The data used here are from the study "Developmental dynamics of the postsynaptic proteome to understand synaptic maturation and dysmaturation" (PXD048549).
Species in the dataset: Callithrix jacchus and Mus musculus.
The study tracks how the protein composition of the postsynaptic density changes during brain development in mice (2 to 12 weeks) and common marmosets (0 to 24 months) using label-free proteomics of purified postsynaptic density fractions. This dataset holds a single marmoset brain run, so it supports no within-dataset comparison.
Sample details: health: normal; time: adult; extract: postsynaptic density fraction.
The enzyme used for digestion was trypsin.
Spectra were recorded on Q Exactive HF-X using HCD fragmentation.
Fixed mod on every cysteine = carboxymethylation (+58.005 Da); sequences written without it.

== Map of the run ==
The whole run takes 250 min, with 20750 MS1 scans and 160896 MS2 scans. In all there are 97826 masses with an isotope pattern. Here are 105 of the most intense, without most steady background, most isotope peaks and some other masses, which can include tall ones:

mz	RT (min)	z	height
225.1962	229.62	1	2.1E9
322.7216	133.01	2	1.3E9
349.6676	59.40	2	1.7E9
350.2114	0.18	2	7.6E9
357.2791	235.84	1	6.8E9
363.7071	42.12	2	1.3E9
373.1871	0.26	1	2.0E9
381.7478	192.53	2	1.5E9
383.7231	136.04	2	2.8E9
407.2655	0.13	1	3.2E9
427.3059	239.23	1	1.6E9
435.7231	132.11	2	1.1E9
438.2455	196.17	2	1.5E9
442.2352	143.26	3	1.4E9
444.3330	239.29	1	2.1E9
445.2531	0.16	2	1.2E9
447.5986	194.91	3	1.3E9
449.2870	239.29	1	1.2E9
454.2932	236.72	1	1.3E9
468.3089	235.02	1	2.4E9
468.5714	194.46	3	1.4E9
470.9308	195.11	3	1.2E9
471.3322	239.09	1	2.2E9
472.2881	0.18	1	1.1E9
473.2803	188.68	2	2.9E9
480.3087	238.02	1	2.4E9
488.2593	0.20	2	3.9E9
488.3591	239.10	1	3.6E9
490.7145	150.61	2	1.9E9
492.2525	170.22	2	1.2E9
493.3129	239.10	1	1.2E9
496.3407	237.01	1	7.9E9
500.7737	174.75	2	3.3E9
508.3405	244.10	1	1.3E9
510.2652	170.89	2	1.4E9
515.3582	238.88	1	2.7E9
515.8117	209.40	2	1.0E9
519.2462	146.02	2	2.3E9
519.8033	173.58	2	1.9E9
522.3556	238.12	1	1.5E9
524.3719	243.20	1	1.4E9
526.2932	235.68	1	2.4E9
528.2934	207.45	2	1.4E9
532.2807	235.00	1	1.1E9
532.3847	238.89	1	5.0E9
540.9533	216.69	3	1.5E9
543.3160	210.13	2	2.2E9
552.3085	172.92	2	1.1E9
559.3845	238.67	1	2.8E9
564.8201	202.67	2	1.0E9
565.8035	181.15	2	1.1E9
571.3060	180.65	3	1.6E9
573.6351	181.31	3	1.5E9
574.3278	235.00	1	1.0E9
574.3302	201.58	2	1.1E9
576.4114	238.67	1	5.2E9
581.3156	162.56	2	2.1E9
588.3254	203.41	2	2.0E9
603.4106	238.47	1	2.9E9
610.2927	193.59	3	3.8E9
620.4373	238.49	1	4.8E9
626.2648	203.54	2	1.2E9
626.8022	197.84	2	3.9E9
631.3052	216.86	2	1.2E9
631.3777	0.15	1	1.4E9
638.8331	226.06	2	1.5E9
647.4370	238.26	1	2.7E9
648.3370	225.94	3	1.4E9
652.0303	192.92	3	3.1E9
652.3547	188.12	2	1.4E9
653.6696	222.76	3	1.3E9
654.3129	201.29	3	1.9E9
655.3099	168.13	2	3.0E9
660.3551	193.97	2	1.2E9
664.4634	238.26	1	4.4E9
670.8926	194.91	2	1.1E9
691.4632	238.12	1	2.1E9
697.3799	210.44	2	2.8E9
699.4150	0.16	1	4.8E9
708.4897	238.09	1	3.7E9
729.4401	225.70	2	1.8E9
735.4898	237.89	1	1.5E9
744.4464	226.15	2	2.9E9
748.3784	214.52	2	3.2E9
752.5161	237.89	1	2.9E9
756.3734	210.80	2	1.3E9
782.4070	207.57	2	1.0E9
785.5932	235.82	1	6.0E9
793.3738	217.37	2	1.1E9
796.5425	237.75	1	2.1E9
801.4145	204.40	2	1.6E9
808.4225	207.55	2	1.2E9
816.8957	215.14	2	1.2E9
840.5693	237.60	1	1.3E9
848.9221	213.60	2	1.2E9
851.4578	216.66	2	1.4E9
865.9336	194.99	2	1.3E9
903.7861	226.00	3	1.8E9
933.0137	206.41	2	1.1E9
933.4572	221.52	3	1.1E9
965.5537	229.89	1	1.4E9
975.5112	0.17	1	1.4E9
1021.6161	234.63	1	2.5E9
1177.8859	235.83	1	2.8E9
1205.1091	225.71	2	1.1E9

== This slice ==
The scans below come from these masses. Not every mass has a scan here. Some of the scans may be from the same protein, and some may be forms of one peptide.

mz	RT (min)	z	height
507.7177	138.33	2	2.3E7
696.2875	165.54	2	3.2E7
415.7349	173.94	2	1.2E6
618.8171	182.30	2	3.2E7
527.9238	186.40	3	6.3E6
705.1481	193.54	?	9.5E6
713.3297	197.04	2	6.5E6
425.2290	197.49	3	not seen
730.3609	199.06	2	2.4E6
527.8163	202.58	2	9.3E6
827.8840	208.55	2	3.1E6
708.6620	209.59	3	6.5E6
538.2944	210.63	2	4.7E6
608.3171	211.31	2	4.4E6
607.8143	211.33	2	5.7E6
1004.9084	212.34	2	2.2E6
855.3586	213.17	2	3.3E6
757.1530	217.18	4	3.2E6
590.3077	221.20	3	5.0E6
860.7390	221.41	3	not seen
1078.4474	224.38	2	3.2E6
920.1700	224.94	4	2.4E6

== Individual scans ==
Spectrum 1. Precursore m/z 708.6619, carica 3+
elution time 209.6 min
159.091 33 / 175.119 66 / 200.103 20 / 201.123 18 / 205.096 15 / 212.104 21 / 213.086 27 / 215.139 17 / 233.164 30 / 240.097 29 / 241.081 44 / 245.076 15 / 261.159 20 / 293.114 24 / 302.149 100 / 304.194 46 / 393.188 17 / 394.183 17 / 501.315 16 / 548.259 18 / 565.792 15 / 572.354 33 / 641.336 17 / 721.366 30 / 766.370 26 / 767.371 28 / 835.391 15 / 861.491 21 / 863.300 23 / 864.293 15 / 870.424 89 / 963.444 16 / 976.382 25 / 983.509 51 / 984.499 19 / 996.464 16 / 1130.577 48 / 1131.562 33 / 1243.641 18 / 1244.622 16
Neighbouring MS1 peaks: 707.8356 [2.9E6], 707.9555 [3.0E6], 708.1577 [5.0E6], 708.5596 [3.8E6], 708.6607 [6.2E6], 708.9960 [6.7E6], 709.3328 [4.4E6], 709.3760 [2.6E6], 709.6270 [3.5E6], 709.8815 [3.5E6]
Peak labels:
y(1)	175.12
int. IF-28	233.16
b(2)-18	240.10
b(2)-17	241.08
int. ED	245.08
int. IF	261.16
int. YE	293.11
y(4)	501.32
y(9)^2+	565.79
y(5)	572.35
b(7)-18	863.30
b(7)-17	864.29
y(7)	870.42
b(8)-18	976.38
y(8)	983.51
y(9)	1130.58
Suggested sequence: QEEDSYEIFICHANVIR
How sure: strong, 90%
Alternatives: -

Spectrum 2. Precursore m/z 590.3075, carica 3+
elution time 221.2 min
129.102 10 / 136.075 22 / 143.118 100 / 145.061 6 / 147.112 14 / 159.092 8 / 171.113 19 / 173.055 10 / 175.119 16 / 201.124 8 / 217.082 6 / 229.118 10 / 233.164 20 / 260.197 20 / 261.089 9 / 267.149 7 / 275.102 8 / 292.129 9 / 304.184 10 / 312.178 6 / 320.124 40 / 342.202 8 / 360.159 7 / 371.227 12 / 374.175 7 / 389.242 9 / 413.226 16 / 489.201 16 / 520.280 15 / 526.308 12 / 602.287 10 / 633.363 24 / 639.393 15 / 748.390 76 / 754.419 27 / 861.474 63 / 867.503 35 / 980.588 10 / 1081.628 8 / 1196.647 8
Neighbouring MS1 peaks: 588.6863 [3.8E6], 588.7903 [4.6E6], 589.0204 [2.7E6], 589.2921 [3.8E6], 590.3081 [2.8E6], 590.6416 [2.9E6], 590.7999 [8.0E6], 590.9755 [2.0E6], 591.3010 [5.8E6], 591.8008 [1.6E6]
Peak labels:
a(2)	143.12
b(2)	171.11
y(1)	175.12
y(2)	312.18
int. IID	342.20
y(3)	413.23
y(4)	526.31
y(5)	639.39
y(6)	754.42
y(7)	867.50
y(8)	980.59
y(9)	1081.63
Suggested sequence: GIGTDEDTIIDIITHR
How sure: very strong, 99%
Alternatives: -
Likely interfering peptide: DGFIDLMELK [z=2] - y(1) 147.11, b(2) 173.06, y(2) 260.20, b(3) 320.12, y(4) 520.28, y(5) 633.36, y(6) 748.39, y(7) 861.47

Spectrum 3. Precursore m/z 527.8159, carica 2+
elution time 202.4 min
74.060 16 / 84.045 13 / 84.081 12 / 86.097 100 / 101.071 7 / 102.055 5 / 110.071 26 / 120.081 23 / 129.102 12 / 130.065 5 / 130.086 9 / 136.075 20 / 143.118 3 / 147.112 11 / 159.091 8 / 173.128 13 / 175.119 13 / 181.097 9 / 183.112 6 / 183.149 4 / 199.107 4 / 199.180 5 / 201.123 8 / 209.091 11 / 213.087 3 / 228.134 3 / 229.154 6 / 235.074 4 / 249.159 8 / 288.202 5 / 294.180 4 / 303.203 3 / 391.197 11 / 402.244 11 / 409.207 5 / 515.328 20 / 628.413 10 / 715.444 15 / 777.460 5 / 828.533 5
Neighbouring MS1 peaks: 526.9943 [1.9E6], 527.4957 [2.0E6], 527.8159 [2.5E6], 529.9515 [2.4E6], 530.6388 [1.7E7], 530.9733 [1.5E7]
Peak labels:
imm. E-18	84.05
imm. L/I	86.10
a(1)	102.06
int. LS-28	173.13
y(1)	175.12
int. LS-18	183.11
a(2)	199.11
int. LS	201.12
b(2)-18	209.09
int. IN	228.13
y(2)	288.20
y(3)	402.24
b(4)-18	409.21
y(4)	515.33
y(5)	628.41
y(6)	715.44
y(7)	828.53
Suggested sequence: EPLSLINLR
How sure: very strong, 99%
Alternatives: -

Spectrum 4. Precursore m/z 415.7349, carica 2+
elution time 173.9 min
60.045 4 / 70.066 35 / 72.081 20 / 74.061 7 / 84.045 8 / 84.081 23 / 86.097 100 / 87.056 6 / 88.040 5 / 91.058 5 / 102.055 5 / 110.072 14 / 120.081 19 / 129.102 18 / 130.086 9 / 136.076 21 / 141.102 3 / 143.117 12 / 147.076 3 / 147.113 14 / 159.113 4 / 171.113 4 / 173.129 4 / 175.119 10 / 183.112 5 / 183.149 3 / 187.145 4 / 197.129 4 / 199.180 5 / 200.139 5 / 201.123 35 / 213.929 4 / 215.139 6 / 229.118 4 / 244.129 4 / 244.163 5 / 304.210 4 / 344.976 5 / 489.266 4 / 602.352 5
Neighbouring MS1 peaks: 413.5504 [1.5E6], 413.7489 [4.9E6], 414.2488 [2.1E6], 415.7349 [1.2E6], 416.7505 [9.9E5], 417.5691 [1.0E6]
Peak labels:
imm. K-17	84.08
imm. L/I	86.10
imm. N	87.06
a(1)	88.04
y(1)-18	129.10
y(1)-17	130.09
y(1)	147.11
a(2)	201.12
b(2)	229.12
y(4)	489.27
y(5)	602.35
Suggested sequence: DLIDNLK
How sure: very weak, 35%
Alternatives: -

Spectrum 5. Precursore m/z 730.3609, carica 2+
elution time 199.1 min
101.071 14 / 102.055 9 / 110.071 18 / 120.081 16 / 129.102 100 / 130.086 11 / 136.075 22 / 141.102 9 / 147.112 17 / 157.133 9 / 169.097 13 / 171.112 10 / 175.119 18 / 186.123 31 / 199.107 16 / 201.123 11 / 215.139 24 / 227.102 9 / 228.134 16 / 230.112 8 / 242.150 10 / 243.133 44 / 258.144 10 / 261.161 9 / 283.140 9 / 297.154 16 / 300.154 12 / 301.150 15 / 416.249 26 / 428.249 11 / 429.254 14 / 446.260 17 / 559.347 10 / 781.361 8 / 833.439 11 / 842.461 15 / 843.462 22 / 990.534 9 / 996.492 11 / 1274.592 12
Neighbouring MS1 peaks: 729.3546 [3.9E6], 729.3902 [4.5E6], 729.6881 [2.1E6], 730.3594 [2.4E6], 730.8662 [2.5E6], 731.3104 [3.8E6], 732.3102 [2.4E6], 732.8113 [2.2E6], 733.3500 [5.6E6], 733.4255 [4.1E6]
Peak labels:
imm. E	102.06
y(1)-18	129.10
y(1)-17	130.09
imm. Y	136.08
y(1)	147.11
b(2)-17	169.10
b(2)	186.12
y(2)-18	258.14
b(3)-18	283.14
int. GIE	300.15
b(3)	301.15
y(4)-18	428.25
y(4)	446.26
y(5)	559.35
y(7)	833.44
y(10)	1274.59
Suggested sequence: GKDYYCILGIEK
How sure: very strong, 99%
Alternatives: -

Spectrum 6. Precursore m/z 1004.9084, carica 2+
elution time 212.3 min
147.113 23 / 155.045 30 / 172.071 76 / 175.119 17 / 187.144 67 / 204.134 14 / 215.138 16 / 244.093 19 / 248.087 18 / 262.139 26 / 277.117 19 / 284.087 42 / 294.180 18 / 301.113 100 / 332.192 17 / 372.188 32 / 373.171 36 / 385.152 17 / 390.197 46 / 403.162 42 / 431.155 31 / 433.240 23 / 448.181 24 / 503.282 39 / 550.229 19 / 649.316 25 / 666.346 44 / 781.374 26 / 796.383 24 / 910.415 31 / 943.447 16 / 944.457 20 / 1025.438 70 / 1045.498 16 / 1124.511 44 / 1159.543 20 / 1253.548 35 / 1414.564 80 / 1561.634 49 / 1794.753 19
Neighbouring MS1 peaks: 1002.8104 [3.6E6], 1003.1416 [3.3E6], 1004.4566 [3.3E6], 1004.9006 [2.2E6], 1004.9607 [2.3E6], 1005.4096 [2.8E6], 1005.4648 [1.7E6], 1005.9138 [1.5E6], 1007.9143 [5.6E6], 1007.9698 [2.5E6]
Peak labels:
y(1)	147.11
b(2)-17	155.05
b(2)	172.07
int. NE	244.09
y(2)	262.14
int. EF	277.12
b(3)-17	284.09
b(3)	301.11
y(3)-18	372.19
y(3)-17	373.17
y(3)	390.20
b(4)-17	431.16
b(4)	448.18
y(4)	503.28
y(5)-17	649.32
y(5)	666.35
y(6)	781.37
y(7)	910.42
y(8)	1025.44
y(9)	1124.51
y(10)	1253.55
y(11)	1414.56
y(12)	1561.63
Suggested sequence: GNEFFCEVDEDYIQDK
How sure: very strong, 99%
Alternatives: -

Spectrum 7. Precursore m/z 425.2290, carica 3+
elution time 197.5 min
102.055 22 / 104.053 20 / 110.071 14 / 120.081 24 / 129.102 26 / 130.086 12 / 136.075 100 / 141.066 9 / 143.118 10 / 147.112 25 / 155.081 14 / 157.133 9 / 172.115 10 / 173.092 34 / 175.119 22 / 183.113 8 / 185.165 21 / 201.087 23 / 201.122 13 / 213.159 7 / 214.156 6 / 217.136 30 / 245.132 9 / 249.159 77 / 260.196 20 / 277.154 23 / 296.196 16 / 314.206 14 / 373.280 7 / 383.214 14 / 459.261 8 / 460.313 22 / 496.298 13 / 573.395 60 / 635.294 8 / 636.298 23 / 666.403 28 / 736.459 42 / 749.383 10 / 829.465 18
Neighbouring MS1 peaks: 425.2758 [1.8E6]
Peak labels:
imm. E	102.06
imm. M	104.05
imm. H	110.07
imm. Y	136.08
a(2)	173.09
y(1)	175.12
b(2)	201.09
y(3)	383.21
y(4)	496.30
y(6)	666.40
y(7)	829.47
Suggested sequence: AEMLYGLIHAR
How sure: very strong, 99%
Alternatives: -

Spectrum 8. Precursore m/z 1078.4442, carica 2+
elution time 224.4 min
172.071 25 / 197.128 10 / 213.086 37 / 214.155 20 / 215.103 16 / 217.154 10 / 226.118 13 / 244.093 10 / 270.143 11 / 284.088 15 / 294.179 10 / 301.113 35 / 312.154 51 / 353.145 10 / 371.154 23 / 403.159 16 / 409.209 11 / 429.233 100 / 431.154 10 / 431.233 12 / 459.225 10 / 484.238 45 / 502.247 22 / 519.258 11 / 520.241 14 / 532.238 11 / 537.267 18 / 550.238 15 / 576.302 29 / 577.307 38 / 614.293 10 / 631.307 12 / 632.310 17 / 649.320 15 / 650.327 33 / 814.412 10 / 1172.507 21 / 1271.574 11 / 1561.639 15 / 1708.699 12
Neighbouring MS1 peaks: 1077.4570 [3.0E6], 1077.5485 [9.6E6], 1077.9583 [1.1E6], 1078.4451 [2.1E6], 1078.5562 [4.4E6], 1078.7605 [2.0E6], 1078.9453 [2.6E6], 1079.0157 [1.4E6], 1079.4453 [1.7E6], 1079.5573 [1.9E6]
Against scan 6, this peptide measures about 147.07 Da heavier. Shared peaks include scan 6's b(2) and b(3). Moved by the same mass: that scan's y(1) to 294.18 (y(2) here), y(2) to 409.21 (y(3) here), y(3) to 537.27 (y(4) here), y(8) to 1172.51 (y(9) here), y(9) to 1271.57 (y(10) here).
Peak labels:
b(2)	172.07
b(3)-17	284.09
y(2)	294.18
b(3)	301.11
y(3)	409.21
b(4)-17	431.15
y(4)-18	519.26
y(4)-17	520.24
y(4)	537.27
y(9)	1172.51
y(10)	1271.57
y(12)	1561.64
y(13)	1708.70
Suggested sequence: GNEFFCEVDEDYIQDKF
How sure: very strong, 99%
Alternatives: -

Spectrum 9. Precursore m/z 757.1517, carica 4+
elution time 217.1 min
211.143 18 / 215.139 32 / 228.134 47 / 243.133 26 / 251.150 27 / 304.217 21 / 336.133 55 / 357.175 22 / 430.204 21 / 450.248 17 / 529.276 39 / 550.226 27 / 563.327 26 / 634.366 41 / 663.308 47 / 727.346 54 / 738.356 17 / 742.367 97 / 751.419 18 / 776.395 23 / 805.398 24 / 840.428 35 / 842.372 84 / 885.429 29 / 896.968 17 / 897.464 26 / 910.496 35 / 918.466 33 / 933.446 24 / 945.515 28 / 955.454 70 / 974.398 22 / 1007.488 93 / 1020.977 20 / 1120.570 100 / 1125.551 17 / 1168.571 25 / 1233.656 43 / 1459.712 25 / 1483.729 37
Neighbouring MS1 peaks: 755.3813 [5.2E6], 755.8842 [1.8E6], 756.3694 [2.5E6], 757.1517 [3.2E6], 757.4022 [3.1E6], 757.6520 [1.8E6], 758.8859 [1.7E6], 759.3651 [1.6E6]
Peak labels:
int. LP	211.14
b(2)	251.15
int. PAFN	430.20
b(4)	450.25
int. PAFNV	529.28
b(5)	563.33
b(6)	634.37
y(8)	727.35
y(15)^2+	742.37
y(17)^2+	840.43
y(9)	842.37
y(18)^2+	896.97
y(18)^2+ isotope	897.46
y(10)	955.45
b(10)	1007.49
b(11)	1120.57
y(12)	1168.57
b(12)	1233.66
y(15)	1483.73
Suggested sequence: HIAQLAGNSDLILPVPAFNVIN[Deamidated]GGSHAGNK
How sure: strong, 90%
Alternatives: -

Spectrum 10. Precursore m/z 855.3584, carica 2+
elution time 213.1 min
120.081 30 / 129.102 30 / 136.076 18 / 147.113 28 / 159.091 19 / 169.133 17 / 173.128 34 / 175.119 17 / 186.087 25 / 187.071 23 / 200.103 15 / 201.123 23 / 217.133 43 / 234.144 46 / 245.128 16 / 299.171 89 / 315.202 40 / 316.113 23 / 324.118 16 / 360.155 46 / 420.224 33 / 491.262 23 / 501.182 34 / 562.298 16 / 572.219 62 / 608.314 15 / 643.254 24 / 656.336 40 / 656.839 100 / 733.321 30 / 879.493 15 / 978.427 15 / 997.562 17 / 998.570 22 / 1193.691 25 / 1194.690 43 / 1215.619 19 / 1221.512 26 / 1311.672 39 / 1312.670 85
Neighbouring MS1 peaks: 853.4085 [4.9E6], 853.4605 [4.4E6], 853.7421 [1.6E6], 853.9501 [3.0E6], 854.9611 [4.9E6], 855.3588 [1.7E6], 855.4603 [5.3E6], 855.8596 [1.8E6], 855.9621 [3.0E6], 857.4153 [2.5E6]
Peak labels:
imm. F	120.08
y(1)-18	129.10
y(1)	147.11
imm. W	159.09
y(2)	234.14
b(3)-18	324.12
int. DPF	360.16
y(3)	420.22
y(4)	491.26
y(5)	562.30
y(12)^2+	733.32
y(8)	978.43
y(10)	1221.51
Suggested sequence: EDPFDQDDWAAWSK
How sure: very strong, 99%
Alternatives: -

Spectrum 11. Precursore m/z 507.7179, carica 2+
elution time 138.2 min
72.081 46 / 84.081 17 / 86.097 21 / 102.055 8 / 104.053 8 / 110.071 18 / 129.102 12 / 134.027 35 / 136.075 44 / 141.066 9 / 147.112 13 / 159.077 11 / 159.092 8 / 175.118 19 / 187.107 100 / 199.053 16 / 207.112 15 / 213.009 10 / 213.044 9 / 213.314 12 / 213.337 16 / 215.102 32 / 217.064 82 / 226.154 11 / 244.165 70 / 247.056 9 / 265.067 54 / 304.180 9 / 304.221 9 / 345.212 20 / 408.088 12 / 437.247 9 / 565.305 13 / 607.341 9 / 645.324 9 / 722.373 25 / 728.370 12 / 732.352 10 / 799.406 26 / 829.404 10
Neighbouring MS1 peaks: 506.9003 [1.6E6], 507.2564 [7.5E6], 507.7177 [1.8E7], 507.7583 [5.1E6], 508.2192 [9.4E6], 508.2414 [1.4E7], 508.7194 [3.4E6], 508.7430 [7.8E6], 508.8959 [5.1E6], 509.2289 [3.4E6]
Peak labels:
imm. V	72.08
imm. K-17	84.08
imm. M	104.05
y(1)-18	129.10
a(1)	134.03
imm. Y	136.08
y(1)	147.11
y(2)-18	226.15
y(2)	244.17
a(2)	265.07
y(3)	345.21
b(3)	408.09
y(5)	607.34
y(6)	722.37
Suggested sequence: CMDVYTPK
How sure: very strong, 99%
Alternatives: -
Likely interfering peptide: DVAYQYVR [z=2] - y(1) 175.12, b(2) 215.10, y(3) 437.25, y(4) 565.31, y(5) 728.37, y(6) 799.41

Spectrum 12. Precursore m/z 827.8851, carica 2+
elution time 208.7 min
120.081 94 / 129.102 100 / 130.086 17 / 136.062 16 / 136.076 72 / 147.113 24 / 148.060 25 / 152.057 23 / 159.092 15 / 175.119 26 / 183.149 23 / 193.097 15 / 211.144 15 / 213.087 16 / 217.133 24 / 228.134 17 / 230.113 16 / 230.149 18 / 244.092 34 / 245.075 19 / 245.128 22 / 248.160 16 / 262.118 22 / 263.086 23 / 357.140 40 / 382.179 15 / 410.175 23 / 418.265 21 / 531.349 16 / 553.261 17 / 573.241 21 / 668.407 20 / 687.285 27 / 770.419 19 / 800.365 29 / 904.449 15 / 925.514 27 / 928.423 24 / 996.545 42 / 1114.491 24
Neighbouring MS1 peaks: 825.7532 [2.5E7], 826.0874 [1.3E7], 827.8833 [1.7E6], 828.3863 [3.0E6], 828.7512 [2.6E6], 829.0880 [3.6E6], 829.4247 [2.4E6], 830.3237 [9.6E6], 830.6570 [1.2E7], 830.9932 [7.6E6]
Peak labels: none made
Suggested sequence: none found

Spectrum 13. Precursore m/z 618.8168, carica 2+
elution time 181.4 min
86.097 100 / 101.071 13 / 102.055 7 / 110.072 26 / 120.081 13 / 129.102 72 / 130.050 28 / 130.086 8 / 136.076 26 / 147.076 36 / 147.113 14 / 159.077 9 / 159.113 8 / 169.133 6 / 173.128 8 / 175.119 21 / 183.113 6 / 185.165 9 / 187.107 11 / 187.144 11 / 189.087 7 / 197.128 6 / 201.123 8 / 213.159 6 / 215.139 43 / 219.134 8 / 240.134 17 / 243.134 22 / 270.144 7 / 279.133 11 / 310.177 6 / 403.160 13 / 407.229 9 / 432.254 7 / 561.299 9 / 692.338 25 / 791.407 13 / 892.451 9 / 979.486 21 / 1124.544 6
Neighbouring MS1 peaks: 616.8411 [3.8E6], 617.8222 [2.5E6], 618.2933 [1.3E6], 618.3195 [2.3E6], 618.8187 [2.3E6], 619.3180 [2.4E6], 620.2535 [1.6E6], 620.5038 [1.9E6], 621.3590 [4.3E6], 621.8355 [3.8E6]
Peak labels:
imm. E	102.06
b(2)	159.08
y(1)	175.12
b(3)-18	240.13
y(4)	432.25
y(5)	561.30
y(6)	692.34
y(7)	791.41
y(8)	892.45
y(9)	979.49
Suggested sequence: ASVSTVMETVGR
How sure: very strong, 99%
Alternatives: -

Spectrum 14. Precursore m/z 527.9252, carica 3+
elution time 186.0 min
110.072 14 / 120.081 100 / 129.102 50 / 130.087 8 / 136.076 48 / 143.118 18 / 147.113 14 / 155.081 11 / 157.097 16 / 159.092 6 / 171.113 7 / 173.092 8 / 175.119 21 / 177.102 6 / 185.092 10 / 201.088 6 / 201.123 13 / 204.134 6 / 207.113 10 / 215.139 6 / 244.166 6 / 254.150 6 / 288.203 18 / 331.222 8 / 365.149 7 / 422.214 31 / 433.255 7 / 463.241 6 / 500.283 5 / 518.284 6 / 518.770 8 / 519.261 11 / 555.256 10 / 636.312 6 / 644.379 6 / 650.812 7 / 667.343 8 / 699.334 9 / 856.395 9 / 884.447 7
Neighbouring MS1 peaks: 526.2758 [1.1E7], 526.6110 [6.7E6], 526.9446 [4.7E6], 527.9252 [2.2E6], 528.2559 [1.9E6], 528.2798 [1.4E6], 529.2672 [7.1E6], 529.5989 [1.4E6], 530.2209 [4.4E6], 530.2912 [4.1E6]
Peak labels:
a(2)	157.10
imm. W	159.09
y(1)	175.12
b(2)	185.09
a(3)	254.15
y(2)	331.22
y(6)^2+	422.21
int. PGVWD	555.26
y(10)^2+	650.81
y(11)^2+	699.33
Suggested sequence: PSPGVWDPNWDRR
How sure: moderate, 70%
Alternatives: -

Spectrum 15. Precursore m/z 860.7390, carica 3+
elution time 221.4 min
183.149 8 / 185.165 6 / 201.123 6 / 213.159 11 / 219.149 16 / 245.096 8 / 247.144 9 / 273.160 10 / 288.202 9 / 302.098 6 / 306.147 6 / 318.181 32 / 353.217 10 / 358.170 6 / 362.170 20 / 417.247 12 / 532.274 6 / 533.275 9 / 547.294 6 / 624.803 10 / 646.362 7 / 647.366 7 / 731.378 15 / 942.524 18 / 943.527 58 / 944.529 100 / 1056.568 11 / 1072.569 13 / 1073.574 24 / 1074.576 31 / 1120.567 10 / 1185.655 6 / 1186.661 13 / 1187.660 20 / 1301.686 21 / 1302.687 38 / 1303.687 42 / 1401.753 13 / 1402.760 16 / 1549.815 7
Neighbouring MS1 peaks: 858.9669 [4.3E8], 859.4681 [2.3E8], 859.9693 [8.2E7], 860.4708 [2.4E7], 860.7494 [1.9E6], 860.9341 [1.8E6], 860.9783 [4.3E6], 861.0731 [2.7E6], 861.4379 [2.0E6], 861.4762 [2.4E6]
Peak labels:
y(7)	731.38
Suggested sequence: VYCEN[Deamidated]QPM[Oxidation]LPIGLSDIPGEAMVK selected as M+1
How sure: weak, 40%
Alternatives: VYCENQ[Deamidated]PM[Oxidation]LPIGLSDIPGEAMVK selected as M+1 - very weak, 10%

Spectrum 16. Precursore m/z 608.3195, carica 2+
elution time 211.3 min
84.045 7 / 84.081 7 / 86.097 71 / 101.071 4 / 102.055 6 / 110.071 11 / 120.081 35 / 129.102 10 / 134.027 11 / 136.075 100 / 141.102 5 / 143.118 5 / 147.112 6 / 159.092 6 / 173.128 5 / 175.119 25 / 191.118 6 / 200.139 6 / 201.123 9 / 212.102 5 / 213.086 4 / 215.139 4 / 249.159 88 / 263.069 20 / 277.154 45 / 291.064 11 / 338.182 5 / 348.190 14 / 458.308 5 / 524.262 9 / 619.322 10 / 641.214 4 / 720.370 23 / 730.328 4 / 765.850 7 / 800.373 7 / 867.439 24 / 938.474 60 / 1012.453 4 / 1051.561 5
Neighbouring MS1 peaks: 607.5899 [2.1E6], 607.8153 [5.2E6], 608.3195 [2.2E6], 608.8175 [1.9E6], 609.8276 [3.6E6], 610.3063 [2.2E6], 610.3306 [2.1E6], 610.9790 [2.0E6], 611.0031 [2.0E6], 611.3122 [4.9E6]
Peak labels:
imm. L/I	86.10
imm. F	120.08
imm. Y	136.08
y(1)	175.12
a(2)	249.16
int. TC	263.07
b(2)	277.15
b(3)	348.19
y(4)	458.31
y(5)	619.32
y(6)	720.37
y(7)	867.44
y(8)	938.47
y(9)	1051.56
Suggested sequence: YLAFTCGLIR selected as M+1
How sure: very strong, 99%
Alternatives: -

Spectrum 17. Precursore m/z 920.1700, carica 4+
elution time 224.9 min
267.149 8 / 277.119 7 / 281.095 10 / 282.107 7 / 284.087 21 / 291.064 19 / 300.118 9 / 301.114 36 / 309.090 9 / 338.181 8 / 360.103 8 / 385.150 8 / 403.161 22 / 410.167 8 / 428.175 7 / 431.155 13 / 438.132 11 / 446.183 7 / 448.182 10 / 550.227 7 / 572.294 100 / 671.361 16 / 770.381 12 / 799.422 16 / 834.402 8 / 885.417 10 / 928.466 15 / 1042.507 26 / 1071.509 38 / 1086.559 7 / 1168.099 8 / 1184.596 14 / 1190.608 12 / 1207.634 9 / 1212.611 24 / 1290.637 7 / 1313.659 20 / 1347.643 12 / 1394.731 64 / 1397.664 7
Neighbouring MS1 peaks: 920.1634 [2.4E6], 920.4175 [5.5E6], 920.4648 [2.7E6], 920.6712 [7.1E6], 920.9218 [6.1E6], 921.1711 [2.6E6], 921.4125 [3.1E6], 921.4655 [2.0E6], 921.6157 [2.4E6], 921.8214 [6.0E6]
Peak labels:
y(6)^3+	267.15
int. EF	277.12
int. FC-28	281.10
b(3)-17	284.09
int. CE	291.06
b(3)	301.11
int. FC	309.09
y(2)	338.18
int. DED	360.10
b(4)-17	431.16
int. FCE	438.13
b(4)	448.18
y(4)	572.29
y(5)	671.36
y(6)	799.42
y(7)	928.47
y(8)	1042.51
y(18)^2+	1086.56
y(19)^2+	1168.10
y(10)	1212.61
y(11)	1313.66
y(22)^2+	1347.64
Suggested sequence: GNEFFCEVDEDYIQDKFNLTGLNEQVPHYR
How sure: strong, 90%
Alternatives: -

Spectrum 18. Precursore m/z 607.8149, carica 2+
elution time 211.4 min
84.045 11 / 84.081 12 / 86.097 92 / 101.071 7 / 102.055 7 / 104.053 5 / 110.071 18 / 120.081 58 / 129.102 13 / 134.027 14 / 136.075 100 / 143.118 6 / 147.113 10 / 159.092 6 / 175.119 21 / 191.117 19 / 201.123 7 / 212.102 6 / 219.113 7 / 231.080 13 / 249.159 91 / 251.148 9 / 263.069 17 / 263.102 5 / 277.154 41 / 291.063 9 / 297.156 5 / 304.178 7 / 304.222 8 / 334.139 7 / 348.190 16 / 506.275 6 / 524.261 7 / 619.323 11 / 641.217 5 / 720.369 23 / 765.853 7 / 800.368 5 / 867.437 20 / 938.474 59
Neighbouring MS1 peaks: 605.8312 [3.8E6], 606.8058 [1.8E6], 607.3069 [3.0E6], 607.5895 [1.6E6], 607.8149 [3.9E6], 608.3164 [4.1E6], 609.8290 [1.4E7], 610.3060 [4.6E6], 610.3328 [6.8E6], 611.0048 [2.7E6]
Peak labels:
imm. L/I	86.10
imm. F	120.08
imm. Y	136.08
y(1)	175.12
int. AF-28	191.12
int. AF	219.11
a(2)	249.16
int. TC	263.07
b(2)	277.15
b(3)	348.19
y(5)	619.32
y(6)	720.37
y(7)	867.44
y(8)	938.47
Suggested sequence: YLAFTCGLIR
How sure: very strong, 99%
Alternatives: -

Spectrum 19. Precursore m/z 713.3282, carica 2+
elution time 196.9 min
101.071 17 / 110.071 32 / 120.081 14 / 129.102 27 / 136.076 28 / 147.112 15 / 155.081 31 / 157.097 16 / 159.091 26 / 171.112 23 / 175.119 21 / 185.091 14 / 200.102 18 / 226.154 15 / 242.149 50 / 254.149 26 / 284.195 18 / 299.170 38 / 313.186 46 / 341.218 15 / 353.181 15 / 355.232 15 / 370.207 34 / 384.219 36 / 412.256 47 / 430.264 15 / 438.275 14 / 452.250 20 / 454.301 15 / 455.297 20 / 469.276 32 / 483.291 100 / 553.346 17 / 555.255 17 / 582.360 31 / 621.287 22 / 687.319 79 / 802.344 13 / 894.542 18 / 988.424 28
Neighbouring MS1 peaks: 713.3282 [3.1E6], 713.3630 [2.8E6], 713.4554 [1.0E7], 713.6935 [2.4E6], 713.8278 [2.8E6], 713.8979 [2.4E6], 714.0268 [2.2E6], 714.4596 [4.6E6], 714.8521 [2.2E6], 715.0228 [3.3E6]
Peak labels:
a(2)	157.10
imm. W	159.09
y(1)	175.12
b(2)	185.09
a(3)	254.15
int. PGVWD	555.26
y(10)^2+	621.29
y(5)	687.32
y(6)	802.34
y(7)	988.42
Suggested sequence: PSPGVWDPNWDR
How sure: moderate, 80%
Alternatives: -

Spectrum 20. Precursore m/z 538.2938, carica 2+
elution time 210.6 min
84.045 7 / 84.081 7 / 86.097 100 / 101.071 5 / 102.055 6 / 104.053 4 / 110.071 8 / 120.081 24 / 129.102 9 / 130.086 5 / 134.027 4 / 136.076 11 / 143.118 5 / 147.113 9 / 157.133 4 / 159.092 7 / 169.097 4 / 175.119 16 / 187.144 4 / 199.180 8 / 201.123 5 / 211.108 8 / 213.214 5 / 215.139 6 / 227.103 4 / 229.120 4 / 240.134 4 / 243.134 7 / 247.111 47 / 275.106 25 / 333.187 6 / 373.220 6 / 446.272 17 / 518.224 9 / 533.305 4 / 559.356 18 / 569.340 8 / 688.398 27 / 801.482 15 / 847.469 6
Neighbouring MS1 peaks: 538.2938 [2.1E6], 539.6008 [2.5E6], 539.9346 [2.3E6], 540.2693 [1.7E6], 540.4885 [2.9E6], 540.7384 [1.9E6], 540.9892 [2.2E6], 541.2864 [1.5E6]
Peak labels:
imm. E-18	84.05
imm. L/I	86.10
imm. E	102.06
a(1)	134.03
y(1)	175.12
int. IE-28	215.14
int. IE	243.13
a(2)	247.11
b(2)	275.11
y(3)	333.19
y(4)	446.27
y(5)	559.36
y(6)	688.40
y(7)	801.48
Suggested sequence: CLIEILASR
How sure: very strong, 99%
Alternatives: -

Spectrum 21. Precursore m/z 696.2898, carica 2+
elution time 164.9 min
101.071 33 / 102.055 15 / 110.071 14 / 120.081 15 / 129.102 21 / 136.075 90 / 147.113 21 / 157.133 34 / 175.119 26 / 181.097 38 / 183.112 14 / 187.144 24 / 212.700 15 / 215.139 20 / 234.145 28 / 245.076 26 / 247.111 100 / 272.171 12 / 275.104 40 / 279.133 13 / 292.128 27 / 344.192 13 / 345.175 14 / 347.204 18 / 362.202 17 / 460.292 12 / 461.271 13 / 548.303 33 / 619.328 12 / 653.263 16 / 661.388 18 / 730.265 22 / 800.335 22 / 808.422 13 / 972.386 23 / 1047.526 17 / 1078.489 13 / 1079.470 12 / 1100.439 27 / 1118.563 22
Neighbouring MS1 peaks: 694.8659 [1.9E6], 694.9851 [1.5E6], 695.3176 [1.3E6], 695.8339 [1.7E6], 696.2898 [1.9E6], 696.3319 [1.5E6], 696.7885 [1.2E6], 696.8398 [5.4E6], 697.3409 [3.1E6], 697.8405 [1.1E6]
Peak labels:
imm. Q	101.07
imm. F	120.08
imm. Y	136.08
y(1)	175.12
y(2)	272.17
b(2)-17	275.10
b(2)	292.13
y(5)	653.26
y(6)	800.34
y(8)	972.39
y(9)	1100.44
Suggested sequence: YQQGDFGYCPR
How sure: very strong, 99%
Alternatives: -

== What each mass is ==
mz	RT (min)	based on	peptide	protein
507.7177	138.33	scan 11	CMDVYTPK	Csnk2b
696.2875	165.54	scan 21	YQQGDFGYCPR	Csnk2b
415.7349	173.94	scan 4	DLIDNLK (only a guess)	ANXA6, if the peptide is right
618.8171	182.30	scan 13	ASVSTVMETVGR	ACAD9
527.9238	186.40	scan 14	PSPGVWDPNWDRR (uncertain)	PGAM5, if the peptide is right
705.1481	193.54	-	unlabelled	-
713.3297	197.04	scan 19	PSPGVWDPNWDR (uncertain)	PGAM5, if the peptide is right
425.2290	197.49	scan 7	AEMLYGLIHAR	Csnk2b
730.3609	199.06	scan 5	GKDYYCILGIEK	DNAJB4
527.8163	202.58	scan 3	EPLSLINLR	PGAM5
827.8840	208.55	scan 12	unlabelled	-
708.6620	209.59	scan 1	QEEDSYEIFICHANVIR	PGAM5
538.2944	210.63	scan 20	CLIEILASR	ANXA6 (or a close relative)
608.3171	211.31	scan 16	YLAFTCGLIR selected as M+1	Trappc6b
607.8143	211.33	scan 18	YLAFTCGLIR	Trappc6b
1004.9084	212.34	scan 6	GNEFFCEVDEDYIQDK	Csnk2b
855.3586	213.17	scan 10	EDPFDQDDWAAWSK	ENO2
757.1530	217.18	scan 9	HIAQLAGNSDLILPVPAFNVIN[Deamidated]GGSHAGNK	ENO2
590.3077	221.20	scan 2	GIGTDEDTIIDIITHR	ANXA6
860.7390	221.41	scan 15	VYCEN[Deamidated]QPM[Oxidation]LPIGLSDIPGEAMVK selected as M+1 (only a guess)	Csnk2b, if the peptide is right
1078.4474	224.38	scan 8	GNEFFCEVDEDYIQDKF	Csnk2b
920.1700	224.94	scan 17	GNEFFCEVDEDYIQDKFNLTGLNEQVPHYR	Csnk2b

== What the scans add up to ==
- Scans 1 and 3: 2 peptides of Serine/threonine-protein phosphatase PGAM5, mitochondrial (PGAM5, F7F896). These scans cover residues 66-74 and 219-235 of its 289 residues. Scans 14 and 19 may belong here too.
- Scans 2 and 20: 2 peptides of Annexin (ANXA6, A0A5K1UWD5). These scans cover residues 144-152 and 408-423 of its 783 residues. 1 of the peptides could also come from a close relative. Scan 4 may belong here too.
- Scans 6, 7, 8, 11, 17 and 21: 6 peptides of Casein kinase II subunit beta (Csnk2b, P67871, Mus musculus). These scans cover residues 18-47, 76-86, 101-111 and 140-147 of its 215 residues. Scan 15 may belong here too.
- Scans 9 and 10: 2 peptides of phosphopyruvate hydratase (ENO2, F6QLJ3). These scans cover residues 133-162 and 293-306 of its 434 residues.